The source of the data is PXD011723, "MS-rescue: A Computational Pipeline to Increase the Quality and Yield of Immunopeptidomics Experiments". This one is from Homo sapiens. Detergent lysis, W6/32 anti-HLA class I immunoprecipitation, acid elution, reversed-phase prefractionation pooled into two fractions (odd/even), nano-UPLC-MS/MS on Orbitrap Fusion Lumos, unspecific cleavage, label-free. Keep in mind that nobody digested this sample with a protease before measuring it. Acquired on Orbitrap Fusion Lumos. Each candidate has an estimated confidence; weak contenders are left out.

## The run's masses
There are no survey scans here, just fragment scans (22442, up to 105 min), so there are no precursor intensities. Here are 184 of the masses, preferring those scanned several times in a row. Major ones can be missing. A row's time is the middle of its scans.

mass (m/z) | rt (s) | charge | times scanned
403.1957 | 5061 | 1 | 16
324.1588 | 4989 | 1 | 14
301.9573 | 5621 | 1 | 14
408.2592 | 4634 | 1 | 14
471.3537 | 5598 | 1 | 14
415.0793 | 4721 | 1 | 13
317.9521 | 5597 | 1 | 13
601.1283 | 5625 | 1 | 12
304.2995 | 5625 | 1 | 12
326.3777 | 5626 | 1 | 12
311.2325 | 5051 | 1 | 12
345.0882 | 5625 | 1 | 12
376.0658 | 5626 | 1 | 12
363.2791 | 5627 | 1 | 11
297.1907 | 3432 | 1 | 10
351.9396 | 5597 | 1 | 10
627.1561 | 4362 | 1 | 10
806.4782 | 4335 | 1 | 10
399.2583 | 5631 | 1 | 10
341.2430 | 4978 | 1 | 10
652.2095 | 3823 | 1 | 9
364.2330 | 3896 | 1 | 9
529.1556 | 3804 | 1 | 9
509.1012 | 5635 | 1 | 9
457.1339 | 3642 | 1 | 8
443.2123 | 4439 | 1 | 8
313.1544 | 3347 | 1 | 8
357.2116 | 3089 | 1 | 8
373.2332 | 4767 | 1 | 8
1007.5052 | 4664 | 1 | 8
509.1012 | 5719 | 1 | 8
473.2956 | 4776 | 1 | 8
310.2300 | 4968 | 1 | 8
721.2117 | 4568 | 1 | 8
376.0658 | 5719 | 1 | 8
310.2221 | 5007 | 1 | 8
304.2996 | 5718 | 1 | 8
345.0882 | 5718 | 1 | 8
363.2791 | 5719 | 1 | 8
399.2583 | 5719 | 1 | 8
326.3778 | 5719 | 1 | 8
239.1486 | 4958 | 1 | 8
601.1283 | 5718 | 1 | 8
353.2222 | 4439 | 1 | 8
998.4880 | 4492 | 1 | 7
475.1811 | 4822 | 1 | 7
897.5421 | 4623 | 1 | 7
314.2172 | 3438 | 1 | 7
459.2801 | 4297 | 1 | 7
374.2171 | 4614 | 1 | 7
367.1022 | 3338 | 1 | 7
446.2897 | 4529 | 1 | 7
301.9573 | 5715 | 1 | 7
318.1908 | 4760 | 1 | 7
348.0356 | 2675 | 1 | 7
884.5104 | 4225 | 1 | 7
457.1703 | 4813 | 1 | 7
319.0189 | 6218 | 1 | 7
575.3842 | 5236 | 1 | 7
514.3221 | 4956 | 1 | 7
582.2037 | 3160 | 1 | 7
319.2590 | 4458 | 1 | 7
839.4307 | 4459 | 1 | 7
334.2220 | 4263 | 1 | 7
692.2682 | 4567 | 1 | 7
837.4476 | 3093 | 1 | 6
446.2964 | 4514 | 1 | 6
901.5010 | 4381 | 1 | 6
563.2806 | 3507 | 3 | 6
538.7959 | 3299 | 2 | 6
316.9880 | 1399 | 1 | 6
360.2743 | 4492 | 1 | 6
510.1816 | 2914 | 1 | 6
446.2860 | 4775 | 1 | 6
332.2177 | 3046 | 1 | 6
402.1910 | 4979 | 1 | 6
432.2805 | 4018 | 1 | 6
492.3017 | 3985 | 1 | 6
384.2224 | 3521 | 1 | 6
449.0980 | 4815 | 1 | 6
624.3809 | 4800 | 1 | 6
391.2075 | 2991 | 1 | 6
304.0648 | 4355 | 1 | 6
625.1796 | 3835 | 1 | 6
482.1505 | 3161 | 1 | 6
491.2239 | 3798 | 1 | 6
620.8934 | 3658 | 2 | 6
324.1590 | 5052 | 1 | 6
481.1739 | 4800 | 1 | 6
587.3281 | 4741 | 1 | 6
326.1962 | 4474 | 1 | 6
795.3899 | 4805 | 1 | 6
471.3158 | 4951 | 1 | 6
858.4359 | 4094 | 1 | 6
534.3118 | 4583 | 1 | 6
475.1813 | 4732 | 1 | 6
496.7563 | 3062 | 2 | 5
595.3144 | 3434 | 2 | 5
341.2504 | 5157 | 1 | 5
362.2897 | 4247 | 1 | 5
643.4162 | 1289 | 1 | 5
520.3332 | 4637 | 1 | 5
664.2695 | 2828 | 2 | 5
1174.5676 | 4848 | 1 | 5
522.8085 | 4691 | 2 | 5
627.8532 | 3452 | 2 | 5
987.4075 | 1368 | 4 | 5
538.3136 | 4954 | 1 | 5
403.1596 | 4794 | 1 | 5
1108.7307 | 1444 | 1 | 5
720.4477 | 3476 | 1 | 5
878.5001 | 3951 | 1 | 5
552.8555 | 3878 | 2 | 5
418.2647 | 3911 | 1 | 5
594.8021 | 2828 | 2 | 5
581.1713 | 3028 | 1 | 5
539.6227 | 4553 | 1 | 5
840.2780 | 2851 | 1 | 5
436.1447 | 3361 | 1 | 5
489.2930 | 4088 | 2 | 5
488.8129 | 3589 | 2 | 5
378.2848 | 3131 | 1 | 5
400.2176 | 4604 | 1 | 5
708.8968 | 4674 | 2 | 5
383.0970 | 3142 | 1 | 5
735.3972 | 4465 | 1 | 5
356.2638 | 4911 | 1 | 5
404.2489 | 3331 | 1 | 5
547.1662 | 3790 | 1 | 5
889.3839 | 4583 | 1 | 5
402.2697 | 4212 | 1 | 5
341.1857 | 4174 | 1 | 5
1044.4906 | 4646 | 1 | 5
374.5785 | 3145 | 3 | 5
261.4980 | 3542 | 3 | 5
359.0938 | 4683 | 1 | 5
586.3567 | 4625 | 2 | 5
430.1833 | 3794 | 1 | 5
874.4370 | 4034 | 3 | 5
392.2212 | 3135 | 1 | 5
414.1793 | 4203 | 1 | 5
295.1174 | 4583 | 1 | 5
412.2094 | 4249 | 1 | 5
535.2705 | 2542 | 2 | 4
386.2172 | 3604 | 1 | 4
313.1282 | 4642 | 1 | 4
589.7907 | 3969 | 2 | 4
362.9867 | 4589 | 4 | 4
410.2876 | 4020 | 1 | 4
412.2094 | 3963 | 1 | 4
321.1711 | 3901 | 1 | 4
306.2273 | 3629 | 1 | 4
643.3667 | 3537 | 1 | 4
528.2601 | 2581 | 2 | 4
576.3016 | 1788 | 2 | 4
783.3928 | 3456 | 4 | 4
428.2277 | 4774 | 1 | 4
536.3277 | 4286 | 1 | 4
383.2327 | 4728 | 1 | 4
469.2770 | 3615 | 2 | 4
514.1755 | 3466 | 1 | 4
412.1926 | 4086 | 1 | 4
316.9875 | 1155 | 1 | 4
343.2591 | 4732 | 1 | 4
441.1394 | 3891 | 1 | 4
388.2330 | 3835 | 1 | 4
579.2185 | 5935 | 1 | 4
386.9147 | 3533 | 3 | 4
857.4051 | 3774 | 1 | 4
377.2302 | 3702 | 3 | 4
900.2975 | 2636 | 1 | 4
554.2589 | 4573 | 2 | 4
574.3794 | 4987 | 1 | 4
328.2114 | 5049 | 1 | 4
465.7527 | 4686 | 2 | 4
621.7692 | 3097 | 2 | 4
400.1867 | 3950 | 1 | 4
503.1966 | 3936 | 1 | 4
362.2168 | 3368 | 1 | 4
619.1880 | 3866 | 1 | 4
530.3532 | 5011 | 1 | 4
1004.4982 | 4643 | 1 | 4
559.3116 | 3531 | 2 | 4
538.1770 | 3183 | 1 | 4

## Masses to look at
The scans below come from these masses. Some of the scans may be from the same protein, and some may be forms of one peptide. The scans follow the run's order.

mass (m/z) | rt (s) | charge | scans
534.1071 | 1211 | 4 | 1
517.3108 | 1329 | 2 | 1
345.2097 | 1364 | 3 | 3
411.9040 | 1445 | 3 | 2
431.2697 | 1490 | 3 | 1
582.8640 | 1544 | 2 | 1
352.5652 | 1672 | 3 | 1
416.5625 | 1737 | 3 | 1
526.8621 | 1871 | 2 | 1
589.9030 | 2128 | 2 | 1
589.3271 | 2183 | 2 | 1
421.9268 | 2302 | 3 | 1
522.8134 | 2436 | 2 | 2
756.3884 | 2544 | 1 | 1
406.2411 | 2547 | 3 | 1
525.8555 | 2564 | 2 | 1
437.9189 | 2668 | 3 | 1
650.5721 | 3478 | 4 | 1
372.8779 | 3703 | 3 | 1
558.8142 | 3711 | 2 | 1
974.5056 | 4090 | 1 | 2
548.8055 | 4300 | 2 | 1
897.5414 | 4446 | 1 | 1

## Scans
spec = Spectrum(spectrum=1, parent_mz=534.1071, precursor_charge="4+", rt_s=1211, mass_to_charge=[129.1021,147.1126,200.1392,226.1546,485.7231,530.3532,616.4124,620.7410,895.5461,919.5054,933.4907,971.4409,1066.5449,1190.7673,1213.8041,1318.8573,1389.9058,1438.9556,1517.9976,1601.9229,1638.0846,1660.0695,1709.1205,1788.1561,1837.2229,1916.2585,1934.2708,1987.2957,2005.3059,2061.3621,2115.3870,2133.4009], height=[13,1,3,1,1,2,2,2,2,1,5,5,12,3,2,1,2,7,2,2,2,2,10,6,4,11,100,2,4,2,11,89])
Putative peptide: AKPKAAKPKAAKAKKAAAKKK (prob. 99%)
Source protein: Histone H1.5 (H1-5, P16401)
Fragment ions: {"147.11": "y(1)", "616.41": "y(6)", "1213.80": "y(12)", "1438.96": "y(14)", "1638.08": "y(16)", "1709.12": "y(17)", "1837.22": "y(18)", "1934.27": "y(19)", "200.14": "b(2)", "1190.77": "b(12)", "1389.91": "b(14)", "1518.00": "b(15)", "530.35": "b(16)+++", "1660.07": "b(17)", "1987.30": "b(20)", "129.10": "y(1)-H2O", "2133.40": "p", "226.15": "internal KP"}

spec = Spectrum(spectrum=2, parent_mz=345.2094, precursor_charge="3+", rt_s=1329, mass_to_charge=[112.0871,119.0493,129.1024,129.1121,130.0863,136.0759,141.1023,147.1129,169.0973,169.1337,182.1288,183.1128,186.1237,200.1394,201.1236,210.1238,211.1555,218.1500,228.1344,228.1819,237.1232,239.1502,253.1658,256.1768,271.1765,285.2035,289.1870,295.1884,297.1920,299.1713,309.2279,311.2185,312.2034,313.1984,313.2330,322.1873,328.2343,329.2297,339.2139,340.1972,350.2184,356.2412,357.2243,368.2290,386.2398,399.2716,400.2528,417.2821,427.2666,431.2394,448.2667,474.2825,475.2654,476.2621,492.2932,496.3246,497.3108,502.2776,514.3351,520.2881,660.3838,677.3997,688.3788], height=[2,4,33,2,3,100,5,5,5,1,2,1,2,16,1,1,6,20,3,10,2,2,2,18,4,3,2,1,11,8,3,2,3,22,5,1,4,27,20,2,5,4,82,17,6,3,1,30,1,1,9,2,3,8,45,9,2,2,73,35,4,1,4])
Putative peptide: RVTYPAKAK (prob. 99%)
Source protein: Dolichyl-diphosphooligosaccharide--protein glycosyltransferase subunit 2 (RPN2, P04844)
Fragment ions: {"147.11": "y(1)", "218.15": "y(2)", "417.28": "y(4)", "514.34": "y(5)", "677.40": "y(6)", "256.18": "b(2)", "357.22": "b(3)", "520.29": "b(4)", "688.38": "b(6)", "129.10": "y(1)-H2O", "130.09": "y(1)-NH3", "200.14": "y(2)-H2O", "201.12": "y(2)-NH3", "328.23": "y(3)-H2O", "399.27": "y(4)-H2O", "400.25": "y(4)-NH3", "497.31": "y(5)-NH3", "239.15": "b(2)-NH3", "339.21": "b(3)-H2O", "340.20": "b(3)-NH3", "502.28": "b(4)-H2O", "129.11": "a(1)", "228.18": "a(2)", "329.23": "a(3)", "492.29": "a(4)", "660.38": "a(6)", "141.10": "internal PA-CO", "169.10": "internal PA", "271.18": "internal AKA", "297.19": "internal PAK", "368.23": "internal PAKA", "112.09": "imm(R-NH3)", "136.08": "imm(Y)"}

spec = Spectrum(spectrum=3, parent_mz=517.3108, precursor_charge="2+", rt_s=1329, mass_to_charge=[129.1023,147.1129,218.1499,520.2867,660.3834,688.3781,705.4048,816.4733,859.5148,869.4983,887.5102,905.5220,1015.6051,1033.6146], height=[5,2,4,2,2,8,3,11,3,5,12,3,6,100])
The same neutral mass as scan 2, at another charge and at about the same time. Shared peaks include scan 2's b(4), b(6), y(1) and y(2).
Putative peptide: RVTYPAKAK (prob. 99%)
Source protein: Dolichyl-diphosphooligosaccharide--protein glycosyltransferase subunit 2 (RPN2, P04844)
Fragment ions: {"147.11": "y(1)", "218.15": "y(2)", "520.29": "b(4)", "688.38": "b(6)", "816.47": "b(7)", "887.51": "b(8)", "129.10": "y(1)-H2O", "869.50": "b(8)-H2O", "660.38": "a(6)", "859.51": "a(8)", "1033.61": "p"}

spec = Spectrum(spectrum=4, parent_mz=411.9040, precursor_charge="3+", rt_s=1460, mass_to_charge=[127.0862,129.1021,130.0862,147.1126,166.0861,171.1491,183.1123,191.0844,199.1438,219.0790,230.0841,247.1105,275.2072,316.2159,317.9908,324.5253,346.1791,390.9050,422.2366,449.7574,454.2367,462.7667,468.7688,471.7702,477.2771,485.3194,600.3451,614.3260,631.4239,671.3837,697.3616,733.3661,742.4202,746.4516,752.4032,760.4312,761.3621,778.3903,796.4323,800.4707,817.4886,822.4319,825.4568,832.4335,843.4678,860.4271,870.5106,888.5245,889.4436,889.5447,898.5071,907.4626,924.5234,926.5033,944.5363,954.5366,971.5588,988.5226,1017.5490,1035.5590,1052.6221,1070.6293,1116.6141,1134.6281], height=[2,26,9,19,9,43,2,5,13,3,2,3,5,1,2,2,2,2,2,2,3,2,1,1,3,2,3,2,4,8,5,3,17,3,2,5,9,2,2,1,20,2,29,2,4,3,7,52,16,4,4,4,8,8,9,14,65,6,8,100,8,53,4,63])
Putative peptide: VVM[+15.9949]AADRSLKK (prob. 99%)
Source protein: Testis-specific Y-encoded-like protein 1 (TSPYL1, Q9H0U9)
Fragment ions: {"147.11": "y(1)", "275.21": "y(2)", "631.42": "y(5)", "316.22": "y(5)++", "746.45": "y(6)", "817.49": "y(7)", "888.52": "y(8)", "1035.56": "y(9)", "1134.63": "y(10)", "199.14": "b(2)", "346.18": "b(3)", "129.10": "y(1)-H2O", "130.09": "y(1)-NH3", "870.51": "y(8)-H2O", "971.56": "y(9)-CH4SO", "1017.55": "y(9)-H2O", "1070.63": "y(10)-CH4SO", "1116.61": "y(10)-H2O", "171.15": "a(2)", "191.08": "internal M[+15.9949]A-CO", "219.08": "internal M[+15.9949]A", "247.11": "internal VM[+15.9949]", "485.32": "internal RSLK"}

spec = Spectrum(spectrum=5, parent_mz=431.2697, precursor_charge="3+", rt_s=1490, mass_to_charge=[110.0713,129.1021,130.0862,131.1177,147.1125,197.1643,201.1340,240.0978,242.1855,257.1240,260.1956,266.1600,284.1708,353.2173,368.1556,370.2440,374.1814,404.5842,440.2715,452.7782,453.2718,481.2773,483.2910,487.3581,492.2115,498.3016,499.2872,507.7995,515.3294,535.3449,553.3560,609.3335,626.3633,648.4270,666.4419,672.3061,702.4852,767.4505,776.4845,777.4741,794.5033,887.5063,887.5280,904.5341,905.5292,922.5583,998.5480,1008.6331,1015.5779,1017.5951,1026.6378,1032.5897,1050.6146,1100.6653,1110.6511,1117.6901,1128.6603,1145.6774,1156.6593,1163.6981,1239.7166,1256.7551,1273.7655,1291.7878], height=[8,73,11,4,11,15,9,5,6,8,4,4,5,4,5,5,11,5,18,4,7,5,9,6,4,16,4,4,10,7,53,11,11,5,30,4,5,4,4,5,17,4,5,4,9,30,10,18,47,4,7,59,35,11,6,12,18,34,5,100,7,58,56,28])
Putative peptide: KIQQQIIRHK (prob. 99%)
Source protein: Microtubule-actin cross-linking factor 1, isoforms 1/2/3/4/5 (MACF1, Q9UPN3)
Fragment ions: {"147.11": "y(1)", "284.17": "y(2)", "440.27": "y(3)", "553.36": "y(4)", "666.44": "y(5)", "794.50": "y(6)", "922.56": "y(7)", "1050.61": "y(8)", "1163.70": "y(9)", "242.19": "b(2)", "370.24": "b(3)", "498.30": "b(4)", "626.36": "b(5)", "1008.63": "b(8)", "1145.68": "b(9)", "129.10": "y(1)-H2O", "130.09": "y(1)-NH3", "266.16": "y(2)-H2O", "535.34": "y(4)-H2O", "777.47": "y(6)-NH3", "905.53": "y(7)-NH3", "453.27": "y(7)-NH3++", "353.22": "b(3)-NH3", "481.28": "b(4)-NH3", "609.33": "b(5)-NH3", "1128.66": "b(9)-NH3", "1117.69": "a(9)", "1291.79": "p", "257.12": "internal QQ", "483.29": "internal QQII", "110.07": "imm(H)"}

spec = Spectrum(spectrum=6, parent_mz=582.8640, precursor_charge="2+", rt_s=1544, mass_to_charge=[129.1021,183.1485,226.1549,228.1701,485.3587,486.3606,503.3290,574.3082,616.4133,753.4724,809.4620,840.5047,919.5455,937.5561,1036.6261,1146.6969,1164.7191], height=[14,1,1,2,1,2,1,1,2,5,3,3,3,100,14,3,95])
Putative peptide: KVPSHLLRSK (prob. 99%)
Source protein: Double-stranded RNA-specific editase 1 (ADARB1, P78563)
Fragment ions: {"503.33": "y(4)", "616.41": "y(5)", "753.47": "y(6)", "840.50": "y(7)", "937.56": "y(8)", "1036.63": "y(9)", "228.17": "b(2)", "129.10": "y(1)-H2O", "919.55": "y(8)-H2O", "1164.72": "p"}

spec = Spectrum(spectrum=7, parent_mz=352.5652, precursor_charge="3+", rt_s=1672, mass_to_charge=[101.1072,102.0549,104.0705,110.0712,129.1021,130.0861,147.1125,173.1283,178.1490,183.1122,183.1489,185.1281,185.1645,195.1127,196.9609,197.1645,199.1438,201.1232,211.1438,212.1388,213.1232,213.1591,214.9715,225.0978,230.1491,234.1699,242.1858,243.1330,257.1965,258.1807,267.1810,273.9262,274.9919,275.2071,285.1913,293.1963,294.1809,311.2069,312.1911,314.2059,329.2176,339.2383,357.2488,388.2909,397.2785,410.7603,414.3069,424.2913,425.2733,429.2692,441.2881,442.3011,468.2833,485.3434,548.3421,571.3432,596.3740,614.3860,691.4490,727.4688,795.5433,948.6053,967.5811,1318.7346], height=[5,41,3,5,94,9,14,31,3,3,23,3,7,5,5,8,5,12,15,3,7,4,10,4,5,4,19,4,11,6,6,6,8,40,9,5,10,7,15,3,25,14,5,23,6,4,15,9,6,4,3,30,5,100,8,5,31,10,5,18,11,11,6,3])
Putative peptide: KTVIEPLKK (prob. 99%)
Source protein: Bridging integrator 3 (BIN3, Q9NQY0)
Fragment ions: {"147.11": "y(1)", "275.21": "y(2)", "388.29": "y(3)", "485.34": "y(4)", "614.39": "y(5)", "727.47": "y(6)", "230.15": "b(2)", "329.22": "b(3)", "442.30": "b(4)", "571.34": "b(5)", "129.10": "y(1)-H2O", "130.09": "y(1)-NH3", "257.20": "y(2)-H2O", "258.18": "y(2)-NH3", "596.37": "y(5)-H2O", "212.14": "b(2)-H2O", "213.12": "b(2)-NH3", "311.21": "b(3)-H2O", "312.19": "b(3)-NH3", "424.29": "b(4)-H2O", "425.27": "b(4)-NH3", "101.11": "a(1)", "414.31": "a(4)", "173.13": "internal TV-CO", "183.11": "internal TV-H2O", "183.15": "internal PL-CO", "185.16": "internal VI-CO", "201.12": "internal TV", "211.14": "internal PL", "213.16": "internal VI", "242.19": "internal LK", "243.13": "internal IE", "314.21": "internal TVI", "339.24": "internal PLK", "468.28": "internal EPLK", "102.05": "imm(E)"}

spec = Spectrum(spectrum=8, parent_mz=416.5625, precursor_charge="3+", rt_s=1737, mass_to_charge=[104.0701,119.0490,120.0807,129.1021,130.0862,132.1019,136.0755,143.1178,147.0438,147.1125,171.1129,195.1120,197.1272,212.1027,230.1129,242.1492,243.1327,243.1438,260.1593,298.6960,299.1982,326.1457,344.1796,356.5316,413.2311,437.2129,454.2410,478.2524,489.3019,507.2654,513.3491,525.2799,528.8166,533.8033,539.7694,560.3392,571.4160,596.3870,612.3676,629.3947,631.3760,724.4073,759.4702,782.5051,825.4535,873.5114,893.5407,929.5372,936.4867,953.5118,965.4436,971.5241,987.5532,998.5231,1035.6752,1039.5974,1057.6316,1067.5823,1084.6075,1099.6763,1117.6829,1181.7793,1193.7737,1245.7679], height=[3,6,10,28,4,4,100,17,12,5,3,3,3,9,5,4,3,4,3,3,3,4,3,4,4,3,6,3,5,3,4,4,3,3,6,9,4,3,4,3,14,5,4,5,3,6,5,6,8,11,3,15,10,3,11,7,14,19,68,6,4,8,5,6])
Putative peptide: YPNNKAAKTQL (prob. 99%)
Source protein: Peptidyl-prolyl cis-trans isomerase FKBP4 (FKBP4, Q02790)
Fragment ions: {"132.10": "y(1)", "260.16": "y(2)", "489.30": "y(4)", "560.34": "y(5)", "631.38": "y(6)", "759.47": "y(7)", "873.51": "y(8)", "987.55": "y(9)", "1084.61": "y(10)", "242.15": "y(2)-H2O", "243.13": "y(2)-NH3", "344.18": "y(3)-NH3", "1067.58": "y(10)-NH3", "533.80": "y(10)-H2O++", "212.10": "internal PN", "230.11": "internal TQ", "243.14": "internal NK", "326.15": "internal PNN", "454.24": "internal PNNK", "525.28": "internal PNNKA", "136.08": "imm(Y)"}

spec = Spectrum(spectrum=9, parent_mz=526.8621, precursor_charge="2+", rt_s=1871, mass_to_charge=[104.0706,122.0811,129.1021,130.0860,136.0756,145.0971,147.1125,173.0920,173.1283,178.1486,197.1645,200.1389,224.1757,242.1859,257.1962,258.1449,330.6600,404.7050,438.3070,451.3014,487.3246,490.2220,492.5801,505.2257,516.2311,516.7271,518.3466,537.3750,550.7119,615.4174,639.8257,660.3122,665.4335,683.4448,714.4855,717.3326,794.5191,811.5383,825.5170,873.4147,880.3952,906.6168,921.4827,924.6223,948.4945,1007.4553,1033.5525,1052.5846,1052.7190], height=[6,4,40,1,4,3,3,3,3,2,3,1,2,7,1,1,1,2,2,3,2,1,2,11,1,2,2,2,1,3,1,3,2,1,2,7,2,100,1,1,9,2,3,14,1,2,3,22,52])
Putative peptide: KLPVKIVQK (prob. 99%)
Source protein: AT-rich interactive domain-containing protein 1A (ARID1A, O14497)
Fragment ions: {"147.11": "y(1)", "487.32": "y(4)", "615.42": "y(5)", "714.49": "y(6)", "811.54": "y(7)", "924.62": "y(8)", "242.19": "b(2)", "438.31": "b(4)", "906.62": "b(8)", "129.10": "y(1)-H2O", "130.09": "y(1)-NH3", "258.14": "y(2)-NH3", "794.52": "y(7)-NH3", "224.18": "b(2)-H2O", "518.35": "p-NH3++", "1052.72": "p", "537.38": "internal PVKIV", "665.43": "internal PVKIVQ"}

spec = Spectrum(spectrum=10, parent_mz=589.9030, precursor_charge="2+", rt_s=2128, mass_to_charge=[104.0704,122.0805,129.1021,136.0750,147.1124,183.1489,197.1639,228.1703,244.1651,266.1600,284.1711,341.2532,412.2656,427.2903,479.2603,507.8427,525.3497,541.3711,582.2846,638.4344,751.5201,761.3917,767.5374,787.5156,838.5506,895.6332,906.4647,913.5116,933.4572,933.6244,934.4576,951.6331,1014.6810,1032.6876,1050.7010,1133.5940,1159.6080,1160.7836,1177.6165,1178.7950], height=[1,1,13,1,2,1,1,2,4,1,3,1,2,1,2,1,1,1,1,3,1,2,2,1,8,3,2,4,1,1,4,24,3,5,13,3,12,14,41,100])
Putative peptide: KVLSILLKHK (prob. 99%)
Source protein: Nuclear factor NF-kappa-B p105 subunit (NFKB1, P19838)
Fragment ions: {"147.11": "y(1)", "284.17": "y(2)", "412.27": "y(3)", "525.35": "y(4)", "638.43": "y(5)", "751.52": "y(6)", "838.55": "y(7)", "951.63": "y(8)", "1050.70": "y(9)", "228.17": "b(2)", "341.25": "b(3)", "541.37": "b(5)", "767.54": "b(7)", "895.63": "b(8)", "1032.69": "b(9)", "129.10": "y(1)-H2O", "266.16": "y(2)-H2O", "933.62": "y(8)-H2O", "1014.68": "b(9)-H2O", "507.84": "b(9)-H2O++", "1178.80": "p", "427.29": "internal LSIL"}

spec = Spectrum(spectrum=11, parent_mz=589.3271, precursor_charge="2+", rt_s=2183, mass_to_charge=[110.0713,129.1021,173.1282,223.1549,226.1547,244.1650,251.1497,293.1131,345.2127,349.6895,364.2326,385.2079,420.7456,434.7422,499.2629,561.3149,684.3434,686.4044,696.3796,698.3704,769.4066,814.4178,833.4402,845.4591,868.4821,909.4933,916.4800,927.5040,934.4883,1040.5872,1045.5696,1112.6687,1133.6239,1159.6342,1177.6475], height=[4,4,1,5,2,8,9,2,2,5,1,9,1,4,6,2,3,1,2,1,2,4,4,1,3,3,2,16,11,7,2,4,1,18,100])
Putative peptide: HLINAFHTPK (prob. 99%)
Source protein: ATP-dependent zinc metalloprotease YME1L1 (YME1L1, Q96TA2)
Fragment ions: {"244.17": "y(2)", "345.21": "y(3)", "814.42": "y(7)", "927.50": "y(8)", "1040.59": "y(9)", "251.15": "b(2)", "364.23": "b(3)", "696.38": "b(6)", "833.44": "b(7)", "934.49": "b(8)", "129.10": "y(1)-H2O", "226.15": "y(2)-H2O", "909.49": "y(8)-H2O", "916.48": "b(8)-H2O", "223.15": "a(2)", "1177.65": "p", "110.07": "imm(H)"}
Probable co-eluting peptide: RLYQHAVEY [z=2] - b(4) 561.31, b(5) 698.37, b(6) 769.41, b(7) 868.48

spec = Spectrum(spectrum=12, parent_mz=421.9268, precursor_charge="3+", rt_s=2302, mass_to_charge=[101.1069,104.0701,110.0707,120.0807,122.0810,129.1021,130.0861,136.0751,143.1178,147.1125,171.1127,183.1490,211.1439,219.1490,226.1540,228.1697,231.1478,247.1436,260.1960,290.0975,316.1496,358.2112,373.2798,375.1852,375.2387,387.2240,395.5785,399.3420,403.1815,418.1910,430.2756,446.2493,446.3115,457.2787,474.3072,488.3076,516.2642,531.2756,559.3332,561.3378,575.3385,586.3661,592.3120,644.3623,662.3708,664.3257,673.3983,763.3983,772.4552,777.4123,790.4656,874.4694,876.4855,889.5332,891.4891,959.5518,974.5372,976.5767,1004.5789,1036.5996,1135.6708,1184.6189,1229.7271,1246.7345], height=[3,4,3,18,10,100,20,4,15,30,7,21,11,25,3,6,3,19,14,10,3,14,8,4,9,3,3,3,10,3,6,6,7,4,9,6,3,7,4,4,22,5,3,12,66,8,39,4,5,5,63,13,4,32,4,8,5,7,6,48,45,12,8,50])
Putative peptide: KVFVKSSDLLK (prob. 99%)
Source protein: Zinc finger protein 324A (ZNF324, O75467) (or a close relative)
Fragment ions: {"147.11": "y(1)", "260.20": "y(2)", "373.28": "y(3)", "488.31": "y(4)", "575.34": "y(5)", "662.37": "y(6)", "790.47": "y(7)", "889.53": "y(8)", "1036.60": "y(9)", "1135.67": "y(10)", "228.17": "b(2)", "375.24": "b(3)", "474.31": "b(4)", "891.49": "b(8)", "446.25": "b(8)++", "1004.58": "b(9)", "559.33": "b(10)++", "129.10": "y(1)-H2O", "130.09": "y(1)-NH3", "644.36": "y(6)-H2O", "772.46": "y(7)-H2O", "387.22": "y(7)-NH3++", "211.14": "b(2)-NH3", "358.21": "b(3)-NH3", "457.28": "b(4)-NH3", "874.47": "b(8)-NH3", "101.11": "a(1)", "446.31": "a(4)", "976.58": "a(9)", "219.15": "internal VF-CO", "247.14": "internal VF", "290.10": "internal SSD", "316.15": "internal SDL", "403.18": "internal SSDL", "418.19": "internal KSSD", "120.08": "imm(F)"}

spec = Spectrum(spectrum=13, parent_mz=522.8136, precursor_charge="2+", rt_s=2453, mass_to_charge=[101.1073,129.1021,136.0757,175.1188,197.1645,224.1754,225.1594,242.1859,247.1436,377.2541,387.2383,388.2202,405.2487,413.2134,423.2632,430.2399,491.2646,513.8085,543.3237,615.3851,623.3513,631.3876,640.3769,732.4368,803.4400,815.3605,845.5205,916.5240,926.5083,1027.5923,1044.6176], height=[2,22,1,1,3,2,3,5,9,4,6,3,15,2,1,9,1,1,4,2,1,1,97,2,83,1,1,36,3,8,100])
Putative peptide: KLYPLPSAR (prob. 99%)
Source protein: DnaJ homolog subfamily B member 14 (DNAJB14, Q8TBM8)
Fragment ions: {"175.12": "y(1)", "430.24": "y(4)", "543.32": "y(5)", "640.38": "y(6)", "803.44": "y(7)", "916.52": "y(8)", "242.19": "b(2)", "405.25": "b(3)", "615.39": "b(5)", "413.21": "y(4)-NH3", "623.35": "y(6)-NH3", "224.18": "b(2)-H2O", "225.16": "b(2)-NH3", "387.24": "b(3)-H2O", "388.22": "b(3)-NH3", "101.11": "a(1)", "377.25": "a(3)", "513.81": "p-H2O++", "1044.62": "p", "136.08": "imm(Y)"}

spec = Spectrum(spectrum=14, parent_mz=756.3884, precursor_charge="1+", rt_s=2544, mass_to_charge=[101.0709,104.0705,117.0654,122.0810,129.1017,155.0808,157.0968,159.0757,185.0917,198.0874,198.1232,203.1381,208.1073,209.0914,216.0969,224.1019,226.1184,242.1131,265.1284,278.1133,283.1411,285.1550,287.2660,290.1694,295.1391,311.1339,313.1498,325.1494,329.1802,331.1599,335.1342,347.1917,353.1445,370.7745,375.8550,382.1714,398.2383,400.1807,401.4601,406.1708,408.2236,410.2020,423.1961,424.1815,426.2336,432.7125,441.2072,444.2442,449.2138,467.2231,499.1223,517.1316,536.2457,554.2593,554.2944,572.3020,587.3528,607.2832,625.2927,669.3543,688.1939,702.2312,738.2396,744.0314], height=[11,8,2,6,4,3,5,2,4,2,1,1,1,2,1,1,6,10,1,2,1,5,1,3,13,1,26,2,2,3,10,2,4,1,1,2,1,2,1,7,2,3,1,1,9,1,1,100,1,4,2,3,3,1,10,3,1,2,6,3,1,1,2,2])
Putative peptide: SPQPGSAL (prob. 99%)
Source protein: AT-rich interactive domain-containing protein 1A (ARID1A, O14497)
Fragment ions: {"203.14": "y(2)", "290.17": "y(3)", "347.19": "y(4)", "444.24": "y(5)", "572.30": "y(6)", "669.35": "y(7)", "185.09": "b(2)", "313.15": "b(3)", "410.20": "b(4)", "467.22": "b(5)", "554.26": "b(6)", "625.29": "b(7)", "329.18": "y(4)-H2O", "426.23": "y(5)-H2O", "554.29": "y(6)-H2O", "449.21": "b(5)-H2O", "536.25": "b(6)-H2O", "607.28": "b(7)-H2O", "157.10": "a(2)", "285.16": "a(3)", "155.08": "internal PG", "159.08": "internal SA", "198.09": "internal GSA-H2O", "198.12": "internal PQ-CO", "216.10": "internal GSA", "224.10": "internal PGS-H2O", "226.12": "internal PQ", "242.11": "internal PGS", "283.14": "internal QPG", "101.07": "imm(Q)"}

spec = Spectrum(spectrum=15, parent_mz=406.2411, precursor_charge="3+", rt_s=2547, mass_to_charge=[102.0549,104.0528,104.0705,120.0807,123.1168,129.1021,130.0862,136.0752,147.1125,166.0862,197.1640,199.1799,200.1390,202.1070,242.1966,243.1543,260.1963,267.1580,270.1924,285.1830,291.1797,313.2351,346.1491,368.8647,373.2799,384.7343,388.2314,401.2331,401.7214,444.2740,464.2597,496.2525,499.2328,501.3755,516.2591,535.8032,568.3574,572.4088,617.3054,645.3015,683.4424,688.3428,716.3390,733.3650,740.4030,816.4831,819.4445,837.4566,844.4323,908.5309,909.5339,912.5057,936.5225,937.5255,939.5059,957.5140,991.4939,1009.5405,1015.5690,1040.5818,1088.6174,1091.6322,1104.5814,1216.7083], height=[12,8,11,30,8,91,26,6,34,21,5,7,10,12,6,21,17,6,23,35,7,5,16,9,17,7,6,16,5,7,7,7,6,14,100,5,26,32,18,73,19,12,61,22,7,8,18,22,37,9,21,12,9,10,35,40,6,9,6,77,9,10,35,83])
Putative peptide: RLMDEAKILK (prob. 99%)
Source protein: Lymphokine-activated killer T-cell-originated protein kinase (PBK, Q96KB5)
Fragment ions: {"147.11": "y(1)", "260.20": "y(2)", "373.28": "y(3)", "501.38": "y(4)", "572.41": "y(5)", "816.48": "y(7)", "270.19": "b(2)", "401.23": "b(3)", "516.26": "b(4)", "645.30": "b(5)", "716.34": "b(6)", "844.43": "b(7)", "957.51": "b(8)", "535.80": "b(9)++", "129.10": "y(1)-H2O", "130.09": "y(1)-NH3", "683.44": "y(6)-H2O", "499.23": "b(4)-NH3", "939.51": "b(8)-H2O", "242.20": "a(2)", "617.31": "a(5)", "688.34": "a(6)", "1216.71": "p", "200.14": "internal AK", "102.05": "imm(E)", "104.05": "imm(M)"}

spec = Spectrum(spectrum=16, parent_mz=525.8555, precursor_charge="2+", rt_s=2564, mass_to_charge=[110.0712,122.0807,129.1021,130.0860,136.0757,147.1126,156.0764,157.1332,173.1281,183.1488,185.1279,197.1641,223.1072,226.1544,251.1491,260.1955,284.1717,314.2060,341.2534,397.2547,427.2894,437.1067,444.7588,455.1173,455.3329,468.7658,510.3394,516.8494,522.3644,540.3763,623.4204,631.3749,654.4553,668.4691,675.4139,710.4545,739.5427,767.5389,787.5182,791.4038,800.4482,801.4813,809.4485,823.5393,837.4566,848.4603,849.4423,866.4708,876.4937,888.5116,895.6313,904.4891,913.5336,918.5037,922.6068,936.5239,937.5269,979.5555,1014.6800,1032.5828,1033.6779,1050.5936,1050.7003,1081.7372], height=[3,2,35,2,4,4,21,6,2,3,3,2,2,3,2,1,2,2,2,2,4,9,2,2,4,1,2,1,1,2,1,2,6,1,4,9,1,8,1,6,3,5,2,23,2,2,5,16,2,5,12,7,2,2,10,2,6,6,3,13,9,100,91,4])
Relative to scan 10, this peptide measures about 128.10 Da lighter. Shared peaks include scan 10's b(3), b(7) and b(8). Moved by the same mass: that scan's y(2) to 156.08 (y(1) here), y(3) to 284.17 (y(2) here), y(4) to 397.25 (y(3) here), y(5) to 510.34 (y(4) here), y(6) to 623.42 (y(5) here).
Putative peptide: KVLSILLKH (prob. 99%)
Source protein: Nuclear factor NF-kappa-B p105 subunit (NFKB1, P19838)
Fragment ions: {"156.08": "y(1)", "284.17": "y(2)", "397.25": "y(3)", "510.34": "y(4)", "623.42": "y(5)", "710.45": "y(6)", "823.54": "y(7)", "922.61": "y(8)", "341.25": "b(3)", "654.46": "b(6)", "767.54": "b(7)", "895.63": "b(8)", "739.54": "a(7)", "516.85": "p-H2O++", "1050.70": "p", "314.21": "internal LSI", "427.29": "internal LSIL", "110.07": "imm(H)"}

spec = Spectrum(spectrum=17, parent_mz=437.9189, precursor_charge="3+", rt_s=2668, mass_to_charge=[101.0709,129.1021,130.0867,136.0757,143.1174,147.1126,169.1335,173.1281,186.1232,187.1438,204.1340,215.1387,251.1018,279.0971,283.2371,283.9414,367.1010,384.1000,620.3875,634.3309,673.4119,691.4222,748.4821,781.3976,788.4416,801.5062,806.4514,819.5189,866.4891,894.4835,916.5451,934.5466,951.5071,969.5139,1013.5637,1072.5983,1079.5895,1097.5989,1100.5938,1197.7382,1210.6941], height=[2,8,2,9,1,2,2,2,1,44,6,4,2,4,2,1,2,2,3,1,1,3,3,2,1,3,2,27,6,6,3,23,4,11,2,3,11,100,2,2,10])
Putative peptide: TIYDAKRFIGK (prob. 99%)
Source protein: Heat shock 70 kDa protein 13 (HSPA13, P48723)
Fragment ions: {"147.11": "y(1)", "204.13": "y(2)", "620.39": "y(5)", "748.48": "y(6)", "819.52": "y(7)", "934.55": "y(8)", "1097.60": "y(9)", "1210.69": "y(10)", "215.14": "b(2)", "129.10": "y(1)-H2O", "130.09": "y(1)-NH3", "186.12": "y(2)-H2O", "1079.59": "y(9)-H2O", "187.14": "a(2)", "251.10": "internal YD-CO", "279.10": "internal YD", "136.08": "imm(Y)"}

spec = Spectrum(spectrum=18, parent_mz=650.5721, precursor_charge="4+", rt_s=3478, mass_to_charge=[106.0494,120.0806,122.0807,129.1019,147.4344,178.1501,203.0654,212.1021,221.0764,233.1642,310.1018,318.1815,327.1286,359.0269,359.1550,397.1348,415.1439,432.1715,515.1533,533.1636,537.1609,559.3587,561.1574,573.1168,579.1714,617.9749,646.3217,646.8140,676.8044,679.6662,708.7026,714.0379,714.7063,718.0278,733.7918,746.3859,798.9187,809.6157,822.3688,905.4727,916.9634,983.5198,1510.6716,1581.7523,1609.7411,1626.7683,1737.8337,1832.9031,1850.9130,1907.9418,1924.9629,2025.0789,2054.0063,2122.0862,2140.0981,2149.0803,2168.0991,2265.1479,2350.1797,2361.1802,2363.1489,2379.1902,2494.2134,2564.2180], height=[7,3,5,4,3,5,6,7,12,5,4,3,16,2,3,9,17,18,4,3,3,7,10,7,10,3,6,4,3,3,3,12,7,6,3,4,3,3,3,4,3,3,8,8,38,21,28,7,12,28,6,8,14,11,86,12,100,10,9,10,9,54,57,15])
Putative peptide: DKDGKYDSSREAGTVKLFGLPNDS (prob. 90%)
Source protein: THO complex subunit 3 (THOC3, Q96J01)
Fragment ions: {"106.05": "y(1)", "221.08": "y(2)", "432.17": "y(4)", "359.16": "b(3)", "676.80": "b(12)++", "1510.67": "b(14)", "1609.74": "b(15)", "1737.83": "b(16)", "1850.91": "b(17)", "2168.10": "b(20)", "2265.15": "b(21)", "2379.19": "b(22)", "2494.21": "b(23)", "203.07": "y(2)-H2O", "415.14": "y(4)-NH3", "1832.90": "b(17)-H2O", "916.96": "b(17)-H2O++", "2361.18": "b(22)-H2O", "1581.75": "a(15)", "2140.10": "a(20)", "212.10": "internal PN", "318.18": "internal LFG", "327.13": "internal PND", "120.08": "imm(F)"}

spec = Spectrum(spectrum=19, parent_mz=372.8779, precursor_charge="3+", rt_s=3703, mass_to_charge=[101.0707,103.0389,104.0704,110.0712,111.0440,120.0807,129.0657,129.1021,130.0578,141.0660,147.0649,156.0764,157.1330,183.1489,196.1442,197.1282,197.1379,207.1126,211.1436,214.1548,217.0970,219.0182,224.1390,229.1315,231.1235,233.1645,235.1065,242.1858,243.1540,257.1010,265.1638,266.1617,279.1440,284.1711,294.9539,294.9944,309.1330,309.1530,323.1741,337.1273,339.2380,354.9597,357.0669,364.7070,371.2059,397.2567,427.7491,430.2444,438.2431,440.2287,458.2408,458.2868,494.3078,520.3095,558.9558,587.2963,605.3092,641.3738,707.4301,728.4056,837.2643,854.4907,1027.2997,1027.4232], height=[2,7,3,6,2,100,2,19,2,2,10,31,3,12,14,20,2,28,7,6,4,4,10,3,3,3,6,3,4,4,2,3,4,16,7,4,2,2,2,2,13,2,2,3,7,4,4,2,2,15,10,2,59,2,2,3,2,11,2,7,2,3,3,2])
Putative peptide: QLFSFPIKH (prob. 99%)
Source protein: CCR4-NOT transcription complex subunit 1 (CNOT1, A5YKK6)
Fragment ions: {"156.08": "y(1)", "284.17": "y(2)", "397.26": "y(3)", "494.31": "y(4)", "641.37": "y(5)", "728.41": "y(6)", "364.71": "y(6)++", "438.24": "y(7)++", "266.16": "y(2)-H2O", "224.14": "b(2)-H2O", "371.21": "b(3)-H2O", "458.24": "b(4)-H2O", "605.31": "b(5)-H2O", "101.07": "a(1)", "214.15": "a(2)", "183.15": "internal PI-CO", "207.11": "internal FS-CO", "211.14": "internal PI", "217.10": "internal FS-H2O", "235.11": "internal FS", "242.19": "internal IK", "339.24": "internal PIK", "110.07": "imm(H)", "120.08": "imm(F)"}

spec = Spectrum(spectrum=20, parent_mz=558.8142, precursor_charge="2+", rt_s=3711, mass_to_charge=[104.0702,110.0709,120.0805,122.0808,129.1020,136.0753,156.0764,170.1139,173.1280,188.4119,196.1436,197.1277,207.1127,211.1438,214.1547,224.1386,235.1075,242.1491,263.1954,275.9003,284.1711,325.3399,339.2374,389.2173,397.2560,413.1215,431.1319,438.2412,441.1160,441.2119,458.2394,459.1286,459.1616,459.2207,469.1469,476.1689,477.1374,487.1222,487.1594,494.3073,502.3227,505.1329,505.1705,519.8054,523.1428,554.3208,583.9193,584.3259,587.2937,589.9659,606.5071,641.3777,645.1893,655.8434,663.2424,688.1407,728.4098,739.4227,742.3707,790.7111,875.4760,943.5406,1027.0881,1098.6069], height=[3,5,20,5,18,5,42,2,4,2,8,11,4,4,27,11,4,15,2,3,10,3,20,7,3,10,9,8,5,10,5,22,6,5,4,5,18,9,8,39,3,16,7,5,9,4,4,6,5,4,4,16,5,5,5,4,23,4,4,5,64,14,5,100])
Same neutral mass as scan 19, in a different charge state and at about the same time. Recurring here: scan 19's y(1), y(2), y(3), y(4), y(5), y(6) and y(7)++.
Putative peptide: QLFSFPIKH (prob. 99%)
Source protein: CCR4-NOT transcription complex subunit 1 (CNOT1, A5YKK6)
Fragment ions: {"156.08": "y(1)", "284.17": "y(2)", "397.26": "y(3)", "494.31": "y(4)", "641.38": "y(5)", "728.41": "y(6)", "875.48": "y(7)", "438.24": "y(7)++", "242.15": "b(2)", "389.22": "b(3)", "224.14": "b(2)-H2O", "458.24": "b(4)-H2O", "459.22": "b(4)-NH3", "943.54": "b(8)-H2O", "214.15": "a(2)", "207.11": "internal FS-CO", "211.14": "internal PI", "235.11": "internal FS", "339.24": "internal PIK", "110.07": "imm(H)", "120.08": "imm(F)"}

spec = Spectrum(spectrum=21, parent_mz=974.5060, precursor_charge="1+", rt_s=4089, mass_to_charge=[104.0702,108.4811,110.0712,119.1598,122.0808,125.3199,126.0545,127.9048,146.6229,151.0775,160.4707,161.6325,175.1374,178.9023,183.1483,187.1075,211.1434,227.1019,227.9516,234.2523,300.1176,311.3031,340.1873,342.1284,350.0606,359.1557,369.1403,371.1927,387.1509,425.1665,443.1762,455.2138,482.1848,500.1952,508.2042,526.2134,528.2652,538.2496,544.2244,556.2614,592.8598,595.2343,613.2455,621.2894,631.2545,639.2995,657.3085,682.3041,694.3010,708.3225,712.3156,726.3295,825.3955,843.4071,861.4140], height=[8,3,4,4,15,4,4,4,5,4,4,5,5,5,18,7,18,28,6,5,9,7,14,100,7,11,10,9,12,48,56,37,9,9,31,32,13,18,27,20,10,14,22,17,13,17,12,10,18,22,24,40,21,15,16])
Putative peptide: LPEDTTSVL (prob. 99%)
Source protein: Protein furry homolog-like (FRYL, O94915)
Fragment ions: {"861.41": "y(8)", "211.14": "b(2)", "340.19": "b(3)", "455.21": "b(4)", "556.26": "b(5)", "657.31": "b(6)", "843.41": "b(8)", "538.25": "b(5)-H2O", "639.30": "b(6)-H2O", "726.33": "b(7)-H2O", "825.40": "b(8)-H2O", "183.15": "a(2)", "528.27": "a(5)", "342.13": "internal PED", "443.18": "internal PEDT", "544.22": "internal PEDTT", "631.25": "internal PEDTTS"}

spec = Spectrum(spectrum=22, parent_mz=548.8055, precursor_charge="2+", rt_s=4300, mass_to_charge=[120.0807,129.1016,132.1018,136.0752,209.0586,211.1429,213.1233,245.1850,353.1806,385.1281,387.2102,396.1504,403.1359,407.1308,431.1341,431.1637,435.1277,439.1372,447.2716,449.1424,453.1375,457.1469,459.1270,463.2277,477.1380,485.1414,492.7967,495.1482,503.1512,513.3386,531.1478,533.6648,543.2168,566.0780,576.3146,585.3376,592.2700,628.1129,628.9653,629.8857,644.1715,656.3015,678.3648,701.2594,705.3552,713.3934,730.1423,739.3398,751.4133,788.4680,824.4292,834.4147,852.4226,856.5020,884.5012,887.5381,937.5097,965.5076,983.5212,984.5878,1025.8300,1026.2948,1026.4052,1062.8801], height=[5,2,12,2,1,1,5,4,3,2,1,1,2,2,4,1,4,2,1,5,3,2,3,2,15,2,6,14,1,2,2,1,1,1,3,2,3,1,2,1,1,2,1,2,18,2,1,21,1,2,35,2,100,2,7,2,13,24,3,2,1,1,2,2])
Putative peptide: IPVHEEFIL (prob. 99%)
Source protein: Lipid droplet-associated hydrolase (LDAH, Q9H6V9)
Fragment ions: {"132.10": "y(1)", "245.19": "y(2)", "983.52": "y(8)", "211.14": "b(2)", "447.27": "b(4)", "576.31": "b(5)", "705.36": "b(6)", "353.18": "b(6)++", "852.42": "b(7)", "965.51": "b(8)", "834.41": "b(7)-H2O", "824.43": "a(7)", "937.51": "a(8)", "396.15": "internal HEE", "463.23": "internal PVHE", "543.22": "internal HEEF", "592.27": "internal PVHEE", "739.34": "internal PVHEEF", "120.08": "imm(F)"}

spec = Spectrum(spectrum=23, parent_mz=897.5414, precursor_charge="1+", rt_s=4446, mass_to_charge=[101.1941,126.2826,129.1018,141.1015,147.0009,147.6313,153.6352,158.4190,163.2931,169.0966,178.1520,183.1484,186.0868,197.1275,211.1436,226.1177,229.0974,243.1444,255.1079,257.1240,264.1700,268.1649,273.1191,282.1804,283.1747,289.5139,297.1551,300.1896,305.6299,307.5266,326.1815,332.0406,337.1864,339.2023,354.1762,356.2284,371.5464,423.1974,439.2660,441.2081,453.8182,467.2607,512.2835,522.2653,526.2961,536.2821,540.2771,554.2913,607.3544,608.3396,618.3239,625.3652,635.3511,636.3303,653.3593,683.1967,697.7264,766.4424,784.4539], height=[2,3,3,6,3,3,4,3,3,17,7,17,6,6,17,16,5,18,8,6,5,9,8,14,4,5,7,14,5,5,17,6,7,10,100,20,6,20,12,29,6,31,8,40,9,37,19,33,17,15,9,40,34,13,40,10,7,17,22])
Putative peptide: LPAGQSVLL (prob. 99%)
Source protein: Prohibitin 1 (PHB1, P35232)
Fragment ions: {"784.45": "y(8)", "211.14": "b(2)", "282.18": "b(3)", "339.20": "b(4)", "467.26": "b(5)", "554.29": "b(6)", "653.36": "b(7)", "766.44": "b(8)", "536.28": "b(6)-H2O", "635.35": "b(7)-H2O", "636.33": "b(7)-NH3", "183.15": "a(2)", "439.27": "a(5)", "526.30": "a(6)", "625.37": "a(7)", "226.12": "internal PAG", "255.11": "internal GQS-H2O", "257.12": "internal AGQ", "273.12": "internal GQS", "300.19": "internal SVL", "354.18": "internal PAGQ", "441.21": "internal PAGQS", "540.28": "internal PAGQSV"}

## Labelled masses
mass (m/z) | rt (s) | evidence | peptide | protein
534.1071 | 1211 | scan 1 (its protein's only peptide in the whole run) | AKPKAAKPKAAKAKKAAAKKK | H1-5 (rests on one peptide)
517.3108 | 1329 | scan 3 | RVTYPAKAK | RPN2
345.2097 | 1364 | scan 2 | RVTYPAKAK | RPN2
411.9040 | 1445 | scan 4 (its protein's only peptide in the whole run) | VVM[+15.9949]AADRSLKK | TSPYL1 (rests on one peptide)
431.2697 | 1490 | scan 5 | KIQQQIIRHK | MACF1
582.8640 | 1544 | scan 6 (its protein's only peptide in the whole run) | KVPSHLLRSK | ADARB1 (rests on one peptide)
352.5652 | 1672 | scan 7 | KTVIEPLKK | BIN3
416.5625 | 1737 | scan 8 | YPNNKAAKTQL | FKBP4
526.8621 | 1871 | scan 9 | KLPVKIVQK | ARID1A
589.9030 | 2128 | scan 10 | KVLSILLKHK | NFKB1
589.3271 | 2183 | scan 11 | HLINAFHTPK | YME1L1
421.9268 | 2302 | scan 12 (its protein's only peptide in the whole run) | KVFVKSSDLLK | ZNF324 (or a close relative) (rests on one peptide)
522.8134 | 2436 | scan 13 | KLYPLPSAR | DNAJB14
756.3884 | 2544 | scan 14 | SPQPGSAL | ARID1A
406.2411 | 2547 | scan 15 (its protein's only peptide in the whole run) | RLMDEAKILK | PBK (rests on one peptide)
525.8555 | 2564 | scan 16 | KVLSILLKH | NFKB1
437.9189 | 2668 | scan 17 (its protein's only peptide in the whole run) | TIYDAKRFIGK | HSPA13 (rests on one peptide)
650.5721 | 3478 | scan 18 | DKDGKYDSSREAGTVKLFGLPNDS | THOC3
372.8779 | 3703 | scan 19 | QLFSFPIKH | CNOT1
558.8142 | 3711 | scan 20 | QLFSFPIKH | CNOT1
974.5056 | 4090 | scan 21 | LPEDTTSVL | FRYL
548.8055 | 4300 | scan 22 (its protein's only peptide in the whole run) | IPVHEEFIL | LDAH (rests on one peptide)
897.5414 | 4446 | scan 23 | LPAGQSVLL | PHB1

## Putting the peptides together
- Scans 9 and 14: 2 peptides of AT-rich interactive domain-containing protein 1A (ARID1A, O14497). These scans cover residues 764-771 and 1811-1819 of its 2285 residues.
- Scans 10 and 16: 2 peptides of Nuclear factor NF-kappa-B p105 subunit (NFKB1, P19838). These scans cover residues 629-638 of its 968 residues.